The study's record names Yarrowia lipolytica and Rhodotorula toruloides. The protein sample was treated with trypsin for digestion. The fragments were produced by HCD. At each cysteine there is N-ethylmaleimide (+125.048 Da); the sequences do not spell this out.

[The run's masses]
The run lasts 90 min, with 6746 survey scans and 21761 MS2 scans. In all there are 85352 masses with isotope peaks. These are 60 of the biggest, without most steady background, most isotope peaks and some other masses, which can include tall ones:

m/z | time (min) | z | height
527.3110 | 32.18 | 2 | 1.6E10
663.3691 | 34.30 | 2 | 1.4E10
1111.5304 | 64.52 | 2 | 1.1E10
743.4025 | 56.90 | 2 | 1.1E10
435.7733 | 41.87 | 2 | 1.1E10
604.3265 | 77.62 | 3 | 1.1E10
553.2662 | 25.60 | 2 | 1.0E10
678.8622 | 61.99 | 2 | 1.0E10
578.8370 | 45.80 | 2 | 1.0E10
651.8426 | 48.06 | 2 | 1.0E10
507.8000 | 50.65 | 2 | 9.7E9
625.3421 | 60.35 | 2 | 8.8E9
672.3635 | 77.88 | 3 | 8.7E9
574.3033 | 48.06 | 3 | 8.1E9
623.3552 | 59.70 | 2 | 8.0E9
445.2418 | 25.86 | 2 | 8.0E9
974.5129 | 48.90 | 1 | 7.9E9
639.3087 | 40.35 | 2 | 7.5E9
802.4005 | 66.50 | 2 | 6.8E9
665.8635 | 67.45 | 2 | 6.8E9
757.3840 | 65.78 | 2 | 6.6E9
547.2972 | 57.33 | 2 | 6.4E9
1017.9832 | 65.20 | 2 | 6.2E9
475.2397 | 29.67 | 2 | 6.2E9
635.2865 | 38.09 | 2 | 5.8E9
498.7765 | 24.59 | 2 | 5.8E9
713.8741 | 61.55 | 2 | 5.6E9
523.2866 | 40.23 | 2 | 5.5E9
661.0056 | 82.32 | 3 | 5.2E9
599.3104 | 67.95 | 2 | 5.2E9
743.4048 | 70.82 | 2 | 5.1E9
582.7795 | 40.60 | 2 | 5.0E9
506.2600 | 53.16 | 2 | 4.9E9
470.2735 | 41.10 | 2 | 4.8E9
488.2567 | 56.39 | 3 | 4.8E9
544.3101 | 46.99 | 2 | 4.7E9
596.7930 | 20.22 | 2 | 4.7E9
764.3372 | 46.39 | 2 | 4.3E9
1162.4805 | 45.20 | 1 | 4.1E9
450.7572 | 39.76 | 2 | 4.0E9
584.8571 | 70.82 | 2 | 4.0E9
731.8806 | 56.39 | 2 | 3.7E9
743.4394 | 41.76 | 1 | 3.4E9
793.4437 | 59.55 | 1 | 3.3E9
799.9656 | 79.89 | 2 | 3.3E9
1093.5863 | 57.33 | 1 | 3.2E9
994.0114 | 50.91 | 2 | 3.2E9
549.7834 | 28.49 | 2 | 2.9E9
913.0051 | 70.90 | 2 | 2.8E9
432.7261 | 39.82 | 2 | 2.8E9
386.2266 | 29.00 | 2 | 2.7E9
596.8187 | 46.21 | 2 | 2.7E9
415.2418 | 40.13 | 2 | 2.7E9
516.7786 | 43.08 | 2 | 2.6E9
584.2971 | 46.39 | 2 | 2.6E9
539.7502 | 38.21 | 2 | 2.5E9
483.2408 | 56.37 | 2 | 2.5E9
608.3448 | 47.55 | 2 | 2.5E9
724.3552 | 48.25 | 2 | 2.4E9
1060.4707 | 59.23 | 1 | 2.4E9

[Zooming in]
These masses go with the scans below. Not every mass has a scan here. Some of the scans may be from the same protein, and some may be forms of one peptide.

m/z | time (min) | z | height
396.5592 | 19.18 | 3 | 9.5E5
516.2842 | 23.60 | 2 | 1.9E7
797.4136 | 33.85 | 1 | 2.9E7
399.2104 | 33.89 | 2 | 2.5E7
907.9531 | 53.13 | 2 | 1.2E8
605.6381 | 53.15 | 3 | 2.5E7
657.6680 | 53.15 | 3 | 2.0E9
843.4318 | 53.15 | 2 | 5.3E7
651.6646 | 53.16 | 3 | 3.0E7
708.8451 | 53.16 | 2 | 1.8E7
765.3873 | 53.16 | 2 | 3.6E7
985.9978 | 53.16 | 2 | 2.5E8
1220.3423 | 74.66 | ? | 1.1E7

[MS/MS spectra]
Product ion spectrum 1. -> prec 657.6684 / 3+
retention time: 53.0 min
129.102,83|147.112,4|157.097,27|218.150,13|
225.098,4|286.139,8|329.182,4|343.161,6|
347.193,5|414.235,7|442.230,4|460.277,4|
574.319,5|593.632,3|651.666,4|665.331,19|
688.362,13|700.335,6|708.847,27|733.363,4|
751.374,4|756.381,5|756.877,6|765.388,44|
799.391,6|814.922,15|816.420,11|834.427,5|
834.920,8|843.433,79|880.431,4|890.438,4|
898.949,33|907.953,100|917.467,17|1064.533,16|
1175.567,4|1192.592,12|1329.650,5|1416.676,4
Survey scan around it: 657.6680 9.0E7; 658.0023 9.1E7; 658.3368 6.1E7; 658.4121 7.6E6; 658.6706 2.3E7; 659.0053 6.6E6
Hits:
  GVEGVLSHQFTQNNLEAK | 99%
Source protein: RHTO0S03e05490g1_1 (RHTO0S_03e05490g, A0A061AS41)
Fragment ions: 147.112 y1, 218.150 y2, 347.193 y3, 460.277 y4, 574.319 y5, 688.362 y6, 816.420 y7, 917.467 y8, 1064.533 y9, 1192.592 y10, 1329.650 y11, 665.331 y11²⁺, 1416.676 y12, 708.847 y12²⁺, 765.388 y13²⁺, 814.922 y14²⁺, 843.433 y15²⁺, 907.953 y16²⁺, 157.097 b2, 286.139 b3, 343.161 b4, 442.230 b5, 329.182 y3-H2O, 799.391 y7-NH3, 1175.567 y10-NH3, 700.335 y12-NH3²⁺, 756.381 y13-H2O²⁺, 756.877 y13-NH3²⁺, 834.427 y15-H2O²⁺, 834.920 y15-NH3²⁺, 898.949 y16-H2O²⁺, 890.438 b9-NH3, 129.102 a2, 414.235 a5, 651.666 precursor-H2O³⁺, 225.098 int(SH)

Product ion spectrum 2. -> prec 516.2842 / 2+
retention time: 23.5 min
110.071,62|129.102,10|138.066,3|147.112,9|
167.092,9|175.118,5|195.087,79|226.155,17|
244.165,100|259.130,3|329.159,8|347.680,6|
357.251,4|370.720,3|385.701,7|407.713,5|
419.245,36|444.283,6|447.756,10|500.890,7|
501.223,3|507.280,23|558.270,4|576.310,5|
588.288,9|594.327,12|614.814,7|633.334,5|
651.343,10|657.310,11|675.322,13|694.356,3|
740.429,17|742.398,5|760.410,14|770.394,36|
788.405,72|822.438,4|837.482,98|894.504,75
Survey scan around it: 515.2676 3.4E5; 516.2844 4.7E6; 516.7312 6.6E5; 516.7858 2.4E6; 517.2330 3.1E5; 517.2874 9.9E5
Hits:
  HGPPQASLPK | 99%
Source protein: BY PROTMAP: gi|472584499|gb|EMS22093.1| carbohydrate esterase family 9 protein [Rhodosporidium toruloides NP11] gi|647395160|emb|CDR36380.1| RHTO0S02e01354g1_1 [Rhodosporidium toruloides] (FGENESH: predicted gene_17.117, A0A0K3CQY1)
Fragment ions: 147.112 y1, 244.165 y2, 357.251 y3, 444.283 y4, 740.429 y7, 370.720 y7²⁺, 837.482 y8, 419.245 y8²⁺, 894.504 y9, 447.756 y9²⁺, 195.087 b2, 259.130 b5²⁺, 588.288 b6, 675.322 b7, 788.405 b8, 129.102 y1-H2O, 226.155 y2-H2O, 657.310 b7-H2O, 329.159 b7-H2O²⁺, 770.394 b8-H2O, 385.701 b8-H2O²⁺, 167.092 a2, 760.410 a8, 507.280 precursor-H2O²⁺, 594.327 int(PPQASL), 110.071 H immonium

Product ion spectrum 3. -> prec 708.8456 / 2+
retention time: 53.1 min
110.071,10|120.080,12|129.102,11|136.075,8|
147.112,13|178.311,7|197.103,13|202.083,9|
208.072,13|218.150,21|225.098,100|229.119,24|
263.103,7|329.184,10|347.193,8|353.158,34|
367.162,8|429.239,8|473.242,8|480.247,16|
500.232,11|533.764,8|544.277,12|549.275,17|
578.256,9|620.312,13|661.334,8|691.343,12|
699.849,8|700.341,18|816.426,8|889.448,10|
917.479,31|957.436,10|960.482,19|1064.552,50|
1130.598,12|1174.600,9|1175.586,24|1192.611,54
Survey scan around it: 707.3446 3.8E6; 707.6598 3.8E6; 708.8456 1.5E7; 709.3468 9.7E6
Against scan 1, the neutral mass is about 554.31 Da lighter. The two peak together, so the shorter may have broken off the longer in the ion source. Shared peaks include that scan's y1, y2, y3, y7, y8, y9 and y10.
Hits:
  SHQFTQNNLEAK | 99%
Source protein: RHTO0S03e05490g1_1 (RHTO0S_03e05490g, A0A061AS41)
Fragment ions: 147.112 y1, 218.150 y2, 347.193 y3, 816.426 y7, 917.479 y8, 1064.552 y9, 1192.611 y10, 225.098 b2, 353.158 b3, 500.232 b4, 957.436 b8, 129.102 y1-H2O, 329.184 y3-H2O, 1174.600 y10-H2O, 1175.586 y10-NH3, 197.103 a2, 699.849 precursor-H2O²⁺, 700.341 precursor-NH3²⁺, 110.071 H immonium, 120.080 F immonium

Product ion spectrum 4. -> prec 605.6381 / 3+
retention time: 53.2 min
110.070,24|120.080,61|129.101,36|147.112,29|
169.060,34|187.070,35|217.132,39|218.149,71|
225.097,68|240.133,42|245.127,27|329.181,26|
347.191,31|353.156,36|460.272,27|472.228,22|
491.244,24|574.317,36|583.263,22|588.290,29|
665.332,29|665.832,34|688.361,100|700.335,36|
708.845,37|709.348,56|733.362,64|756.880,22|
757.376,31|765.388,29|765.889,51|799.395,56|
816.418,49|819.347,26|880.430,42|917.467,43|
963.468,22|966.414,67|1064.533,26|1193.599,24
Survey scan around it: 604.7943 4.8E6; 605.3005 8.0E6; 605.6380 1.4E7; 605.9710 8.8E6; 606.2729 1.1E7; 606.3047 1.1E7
Against scan 1, this peptide measures about 156.09 Da lighter. The two peak together, so the shorter may have broken off the longer in the ion source. Recurring here: scan 1's y5, y6, y7, y8, y9, y11²⁺, y12²⁺ and y13²⁺. Moved by the same mass: that scan's b4 to 187.070 (b2 here).
Hits:
  EGVLSHQFTQNNLEAK | 99%
Source protein: RHTO0S03e05490g1_1 (RHTO0S_03e05490g, A0A061AS41)
Fragment ions: 147.112 y1, 218.149 y2, 347.191 y3, 460.272 y4, 574.317 y5, 688.361 y6, 816.418 y7, 917.467 y8, 1064.533 y9, 665.332 y11²⁺, 708.845 y12²⁺, 765.388 y13²⁺, 187.070 b2, 129.101 y1-H2O, 329.181 y3-H2O, 588.290 y10-NH3²⁺, 700.335 y12-NH3²⁺, 756.880 y13-NH3²⁺, 169.060 b2-H2O, 733.362 b7-H2O, 880.430 b8-H2O, 491.244 b9-H2O²⁺, 225.097 int(SH), 353.156 int(SHQ), 110.070 H immonium, 120.080 F immonium, 665.832 y11²⁺ M+1, 709.348 y12²⁺ M+1, 757.376 y13-NH3²⁺ M+1, 765.889 y13²⁺ M+1

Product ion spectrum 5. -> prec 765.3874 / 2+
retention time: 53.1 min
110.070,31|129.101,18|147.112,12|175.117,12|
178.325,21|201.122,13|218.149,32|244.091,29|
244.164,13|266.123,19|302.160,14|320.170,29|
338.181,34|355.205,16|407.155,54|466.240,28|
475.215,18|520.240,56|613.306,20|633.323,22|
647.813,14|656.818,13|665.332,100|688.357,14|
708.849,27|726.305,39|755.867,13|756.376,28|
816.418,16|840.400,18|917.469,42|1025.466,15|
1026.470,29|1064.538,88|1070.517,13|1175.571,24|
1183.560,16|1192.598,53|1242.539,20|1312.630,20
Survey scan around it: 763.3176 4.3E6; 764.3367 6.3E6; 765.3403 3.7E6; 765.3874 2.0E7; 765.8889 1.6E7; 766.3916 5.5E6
Against scan 3, the neutral mass is about 113.08 Da heavier. The two peak together, so the shorter may have broken off the longer in the ion source. Recurring here: scan 3's y1, y2, y7, y8, y9 and y10. Moved by the same mass: that scan's b2 to 338.181 (b3 here), b3 to 466.240 (b4 here), b4 to 613.306 (b5 here), b8 to 1070.517 (b9 here).
Hits:
  LSHQFTQNNLEAK | 99%
Source protein: RHTO0S03e05490g1_1 (RHTO0S_03e05490g, A0A061AS41)
Fragment ions: 147.112 y1, 218.149 y2, 688.357 y6, 816.418 y7, 917.469 y8, 1064.538 y9, 1192.598 y10, 665.332 y11²⁺, 708.849 y12²⁺, 201.122 b2, 338.181 b3, 466.240 b4, 613.306 b5, 1070.517 b9, 1312.630 b11, 656.818 b11²⁺, 129.101 y1-H2O, 1175.571 y10-NH3, 320.170 b3-H2O, 647.813 b11-H2O²⁺, 756.376 precursor-H2O²⁺, 266.123 int(HQ), 110.070 H immonium

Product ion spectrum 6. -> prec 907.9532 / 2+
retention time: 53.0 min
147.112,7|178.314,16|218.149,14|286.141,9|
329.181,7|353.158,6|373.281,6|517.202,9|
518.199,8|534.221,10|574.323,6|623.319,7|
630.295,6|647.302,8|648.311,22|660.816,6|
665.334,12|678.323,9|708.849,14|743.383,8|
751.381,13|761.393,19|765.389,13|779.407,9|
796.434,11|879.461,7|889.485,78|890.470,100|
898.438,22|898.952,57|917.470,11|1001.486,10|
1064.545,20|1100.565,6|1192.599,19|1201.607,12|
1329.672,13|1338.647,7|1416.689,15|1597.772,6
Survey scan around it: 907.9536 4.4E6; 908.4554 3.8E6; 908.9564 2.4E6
The same neutral mass as scan 4, at another charge and at about the same time. Recurring here: scan 4's y1, y2, y5, y8, y9, y11²⁺, y12²⁺ and y13²⁺.
Hits:
  EGVLSHQFTQNNLEAK | 99%
Source protein: RHTO0S03e05490g1_1 (RHTO0S_03e05490g, A0A061AS41)
Fragment ions: 147.112 y1, 218.149 y2, 574.323 y5, 917.470 y8, 1064.545 y9, 1192.599 y10, 1329.672 y11, 665.334 y11²⁺, 1416.689 y12, 708.849 y12²⁺, 765.389 y13²⁺, 286.141 b3, 623.319 b6, 751.381 b7, 898.438 b8, 678.323 b12²⁺, 1597.772 b14, 329.181 y3-H2O, 898.952 precursor-H2O²⁺, 353.158 int(SHQ)

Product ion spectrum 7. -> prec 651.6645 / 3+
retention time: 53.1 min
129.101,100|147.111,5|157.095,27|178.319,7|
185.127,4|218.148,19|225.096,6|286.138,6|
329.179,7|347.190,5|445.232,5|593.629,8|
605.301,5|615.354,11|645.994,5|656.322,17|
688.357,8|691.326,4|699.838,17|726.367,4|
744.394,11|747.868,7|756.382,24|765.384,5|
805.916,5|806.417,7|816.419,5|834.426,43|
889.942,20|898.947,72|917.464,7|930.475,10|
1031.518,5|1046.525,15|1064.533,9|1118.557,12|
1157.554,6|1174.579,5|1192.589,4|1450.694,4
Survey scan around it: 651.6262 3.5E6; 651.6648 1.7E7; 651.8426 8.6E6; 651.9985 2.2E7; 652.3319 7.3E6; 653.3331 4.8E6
Hits:
  GVEGVLS[-18.0106]HQFTQNNLEAK | 30%
  GVEGVLSHQFT[-18.0106]QNNLEAK | 20%
Too few site-determining ions to place the modification firmly.
Source protein: RHTO0S03e05490g1_1 (RHTO0S_03e05490g, A0A061AS41), if the peptide is right
Fragment ions (best match): 147.111 y1, 218.148 y2, 347.190 y3, 688.357 y6, 816.419 y7, 917.464 y8, 1064.533 y9, 1192.589 y10, 699.838 y12²⁺, 756.382 y13²⁺, 805.916 y14²⁺, 834.426 y15²⁺, 898.947 y16²⁺, 157.095 b2, 286.138 b3, 445.232 b9²⁺, 329.179 y3-H2O, 1046.525 y9-H2O, 1174.579 y10-H2O, 656.322 y11-H2O²⁺, 691.326 y12-NH3²⁺, 747.868 y13-NH3²⁺, 889.942 y16-H2O²⁺, 129.101 a2, 645.994 precursor-NH3³⁺, 806.417 y14²⁺ M+1

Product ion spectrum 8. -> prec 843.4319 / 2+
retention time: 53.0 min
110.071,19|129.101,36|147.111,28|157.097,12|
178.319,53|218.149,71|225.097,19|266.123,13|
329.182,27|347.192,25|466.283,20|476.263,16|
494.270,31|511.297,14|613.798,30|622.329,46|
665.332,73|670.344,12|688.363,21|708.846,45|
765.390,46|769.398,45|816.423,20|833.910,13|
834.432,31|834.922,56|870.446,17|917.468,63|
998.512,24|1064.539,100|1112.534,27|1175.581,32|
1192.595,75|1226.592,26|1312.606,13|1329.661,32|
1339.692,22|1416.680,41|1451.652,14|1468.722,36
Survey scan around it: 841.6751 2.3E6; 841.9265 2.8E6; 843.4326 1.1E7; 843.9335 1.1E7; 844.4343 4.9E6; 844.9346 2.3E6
Relative to scan 6, this peptide measures about 129.04 Da lighter. The two peak together, so the shorter may have broken off the longer in the ion source. Shared peaks include that scan's y8, y9, y10, y11, y11²⁺, y12, y12²⁺ and y13²⁺. Moved by the same mass, divided by the ion's charge: scan 6's b3 to 157.097 (b2 here), b6 to 494.270 (b5 here), b7 to 622.329 (b6 here), b8 to 769.398 (b7 here), b12²⁺ to 613.798 (b11²⁺ here).
Hits:
  GVLSHQFTQNNLEAK | 99%
Source protein: RHTO0S03e05490g1_1 (RHTO0S_03e05490g, A0A061AS41)
Fragment ions: 147.111 y1, 218.149 y2, 347.192 y3, 688.363 y6, 816.423 y7, 917.468 y8, 1064.539 y9, 1192.595 y10, 1329.661 y11, 665.332 y11²⁺, 1416.680 y12, 708.846 y12²⁺, 765.390 y13²⁺, 157.097 b2, 494.270 b5, 622.329 b6, 769.398 b7, 870.446 b8, 998.512 b9, 1112.534 b10, 1226.592 b11, 613.798 b11²⁺, 1339.692 b12, 670.344 b12²⁺, 1468.722 b13, 329.182 y3-H2O, 1175.581 y10-NH3, 476.263 b5-H2O, 129.101 a2, 834.432 precursor-H2O²⁺, 834.922 precursor-NH3²⁺, 225.097 int(SH), 266.123 int(HQ), 110.071 H immonium

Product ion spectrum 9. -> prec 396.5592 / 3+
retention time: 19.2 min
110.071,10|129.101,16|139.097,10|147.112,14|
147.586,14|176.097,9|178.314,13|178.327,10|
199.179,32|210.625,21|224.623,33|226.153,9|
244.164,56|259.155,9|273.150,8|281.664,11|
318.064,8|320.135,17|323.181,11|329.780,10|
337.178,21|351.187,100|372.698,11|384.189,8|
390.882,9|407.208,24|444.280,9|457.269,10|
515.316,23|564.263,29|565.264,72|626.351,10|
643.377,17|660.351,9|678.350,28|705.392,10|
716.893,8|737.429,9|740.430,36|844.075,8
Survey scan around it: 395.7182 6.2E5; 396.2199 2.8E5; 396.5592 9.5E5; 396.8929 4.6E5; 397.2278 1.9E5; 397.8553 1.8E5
Relative to scan 2, the neutral mass is about 156.10 Da heavier. Shared peaks include scan 2's y1, y2, y4 and y7. Moved by the same mass, divided by the ion's charge: scan 2's b2 to 351.187 (b3 here), b5²⁺ to 337.178 (b6²⁺ here).
Hits:
  RHGPPQASLPK | 99%
Source protein: BY PROTMAP: gi|472584499|gb|EMS22093.1| carbohydrate esterase family 9 protein [Rhodosporidium toruloides NP11] gi|647395160|emb|CDR36380.1| RHTO0S02e01354g1_1 [Rhodosporidium toruloides] (FGENESH: predicted gene_17.117, A0A0K3CQY1)
Fragment ions: 147.112 y1, 244.164 y2, 444.280 y4, 515.316 y5, 643.377 y6, 740.430 y7, 147.586 b2²⁺, 351.187 b3, 176.097 b3²⁺, 224.623 b4²⁺, 273.150 b5²⁺, 337.178 b6²⁺, 372.698 b7²⁺, 129.101 y1-H2O, 226.153 y2-H2O, 626.351 y6-NH3, 407.208 b8-H2O²⁺, 390.882 precursor-NH3³⁺, 384.189 int(PQAS), 110.071 H immonium

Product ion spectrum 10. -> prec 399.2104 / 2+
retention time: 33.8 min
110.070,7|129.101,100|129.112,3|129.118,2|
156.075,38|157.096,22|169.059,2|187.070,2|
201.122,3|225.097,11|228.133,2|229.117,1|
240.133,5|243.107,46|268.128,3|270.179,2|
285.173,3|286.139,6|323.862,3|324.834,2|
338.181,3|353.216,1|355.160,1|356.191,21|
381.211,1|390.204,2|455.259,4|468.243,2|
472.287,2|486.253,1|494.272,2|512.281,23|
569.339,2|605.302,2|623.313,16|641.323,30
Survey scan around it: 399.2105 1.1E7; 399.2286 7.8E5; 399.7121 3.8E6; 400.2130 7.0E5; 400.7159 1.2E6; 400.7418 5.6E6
Compared with scan 1, the neutral mass is about 1173.58 Da lighter. Recurring here: scan 1's b2 and b3. Moved by the same mass, divided by the ion's charge: that scan's y11 to 156.075 (y1 here), y14²⁺ to 228.133 (y4²⁺ here).
Hits:
  GVEGVLSH | 99%
Source protein: RHTO0S03e05490g1_1 (RHTO0S_03e05490g, A0A061AS41)
Fragment ions: 156.075 y1, 243.107 y2, 356.191 y3, 455.259 y4, 228.133 y4²⁺, 512.281 y5, 641.323 y6, 157.096 b2, 286.139 b3, 225.097 y2-H2O, 338.181 y3-H2O, 494.272 y5-H2O, 623.313 y6-H2O, 268.128 b3-H2O, 129.101 a2, 390.204 precursor-H2O²⁺, 169.059 int(EG-H2O), 187.070 int(EG), 201.122 int(LS), 229.117 int(VE), 270.179 int(GVL), 110.070 H immonium

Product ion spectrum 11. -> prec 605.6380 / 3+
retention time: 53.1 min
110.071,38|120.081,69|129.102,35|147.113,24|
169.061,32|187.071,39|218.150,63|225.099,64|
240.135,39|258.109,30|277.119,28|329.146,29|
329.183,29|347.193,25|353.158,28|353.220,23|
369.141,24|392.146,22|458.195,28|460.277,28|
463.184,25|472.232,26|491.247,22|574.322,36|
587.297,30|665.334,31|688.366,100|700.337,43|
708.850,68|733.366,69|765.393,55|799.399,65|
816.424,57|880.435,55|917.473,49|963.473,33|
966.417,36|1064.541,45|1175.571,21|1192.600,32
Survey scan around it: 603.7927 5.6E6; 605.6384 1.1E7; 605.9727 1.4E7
Same precursor as scan 4 and at about the same time. Recurring here: scan 4's y5, y6, y7, y8, y9, y11²⁺, y12²⁺ and y13²⁺.
Hits:
  EGVLSHQFTQNNLEAK | 99%
Source protein: RHTO0S03e05490g1_1 (RHTO0S_03e05490g, A0A061AS41)
Fragment ions: 147.113 y1, 218.150 y2, 347.193 y3, 460.277 y4, 574.322 y5, 688.366 y6, 816.424 y7, 917.473 y8, 1064.541 y9, 1192.600 y10, 665.334 y11²⁺, 708.850 y12²⁺, 765.393 y13²⁺, 187.071 b2, 129.102 y1-H2O, 329.183 y3-H2O, 1175.571 y10-NH3, 700.337 y12-NH3²⁺, 169.061 b2-H2O, 733.366 b7-H2O, 880.435 b8-H2O, 491.247 b9-H2O²⁺, 225.099 int(SH), 353.158 int(SHQ), 110.071 H immonium, 120.081 F immonium

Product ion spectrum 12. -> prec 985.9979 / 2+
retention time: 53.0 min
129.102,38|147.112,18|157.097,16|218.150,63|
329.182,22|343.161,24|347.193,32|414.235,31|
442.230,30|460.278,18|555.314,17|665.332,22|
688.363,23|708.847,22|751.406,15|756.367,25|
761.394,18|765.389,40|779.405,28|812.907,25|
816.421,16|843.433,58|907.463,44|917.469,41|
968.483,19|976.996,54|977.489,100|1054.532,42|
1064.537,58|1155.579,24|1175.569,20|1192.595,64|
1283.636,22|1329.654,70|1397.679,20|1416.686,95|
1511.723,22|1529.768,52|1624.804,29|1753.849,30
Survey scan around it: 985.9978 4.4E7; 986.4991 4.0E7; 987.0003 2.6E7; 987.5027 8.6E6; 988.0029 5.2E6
The same neutral mass as scan 1, at another charge and at about the same time. Shared peaks include that scan's y9, y10, y11, y11²⁺, y12, y12²⁺, y13²⁺ and y15²⁺.
Hits:
  GVEGVLSHQFTQNNLEAK | 99%
Source protein: RHTO0S03e05490g1_1 (RHTO0S_03e05490g, A0A061AS41)
Fragment ions: 147.112 y1, 218.150 y2, 347.193 y3, 460.278 y4, 688.363 y6, 816.421 y7, 917.469 y8, 1064.537 y9, 1192.595 y10, 1329.654 y11, 665.332 y11²⁺, 1416.686 y12, 708.847 y12²⁺, 1529.768 y13, 765.389 y13²⁺, 843.433 y15²⁺, 157.097 b2, 343.161 b4, 442.230 b5, 555.314 b6, 779.405 b8, 907.463 b9, 1054.532 b10, 1155.579 b11, 1283.636 b12, 1397.679 b13, 1511.723 b14, 756.367 b14²⁺, 1624.804 b15, 812.907 b15²⁺, 1753.849 b16, 329.182 y3-H2O, 1175.569 y10-NH3, 761.394 b8-H2O, 129.102 a2, 414.235 a5, 751.406 a8, 976.996 precursor-H2O²⁺, 977.489 precursor-NH3²⁺

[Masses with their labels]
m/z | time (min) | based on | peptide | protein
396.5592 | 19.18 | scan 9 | RHGPPQASLPK | BY PROTMAP: gi|472584499|gb|EMS22093.1| carbohydrate esterase family 9 protein [Rhodosporidium toruloides NP11] gi|647395160|emb|CDR36380.1| RHTO0S02e01354g1_1 [Rhodosporidium toruloides] (A0A0K3CQY1)
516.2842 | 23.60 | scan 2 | HGPPQASLPK | BY PROTMAP: gi|472584499|gb|EMS22093.1| carbohydrate esterase family 9 protein [Rhodosporidium toruloides NP11] gi|647395160|emb|CDR36380.1| RHTO0S02e01354g1_1 [Rhodosporidium toruloides] (A0A0K3CQY1)
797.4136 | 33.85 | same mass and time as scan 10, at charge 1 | GVEGVLSH | RHTO0S03e05490g1_1 (A0A061AS41)
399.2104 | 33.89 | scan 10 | GVEGVLSH | RHTO0S03e05490g1_1 (A0A061AS41)
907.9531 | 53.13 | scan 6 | EGVLSHQFTQNNLEAK | RHTO0S03e05490g1_1 (A0A061AS41)
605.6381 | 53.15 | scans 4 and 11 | EGVLSHQFTQNNLEAK | RHTO0S03e05490g1_1 (A0A061AS41)
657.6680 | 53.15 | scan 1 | GVEGVLSHQFTQNNLEAK | RHTO0S03e05490g1_1 (A0A061AS41)
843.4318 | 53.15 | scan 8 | GVLSHQFTQNNLEAK | RHTO0S03e05490g1_1 (A0A061AS41)
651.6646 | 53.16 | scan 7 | GVEGVLS[-18.0106]HQFTQNNLEAK (only a guess) | RHTO0S03e05490g1_1 (A0A061AS41), if the peptide is right
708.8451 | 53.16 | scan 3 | SHQFTQNNLEAK | RHTO0S03e05490g1_1 (A0A061AS41)
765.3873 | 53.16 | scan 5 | LSHQFTQNNLEAK | RHTO0S03e05490g1_1 (A0A061AS41)
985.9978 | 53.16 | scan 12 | GVEGVLSHQFTQNNLEAK | RHTO0S03e05490g1_1 (A0A061AS41)
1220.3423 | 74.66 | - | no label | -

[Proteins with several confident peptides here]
- Scans 1, 3, 4, 5, 6, 8, 10, 11 and 12: 6 peptides of RHTO0S03e05490g1_1 (RHTO0S_03e05490g, A0A061AS41). These scans cover residues 186-203 of its 383 residues. Scan 7 may belong here too.
- Scans 2 and 9: 2 peptides of BY PROTMAP: gi|472584499|gb|EMS22093.1| carbohydrate esterase family 9 protein [Rhodosporidium toruloides NP11] gi|647395160|emb|CDR36380.1| RHTO0S02e01354g1_1 [Rhodosporidium toruloides] (FGENESH: predicted gene_17.117, A0A0K3CQY1). These scans cover residues 559-569 of its 1003 residues.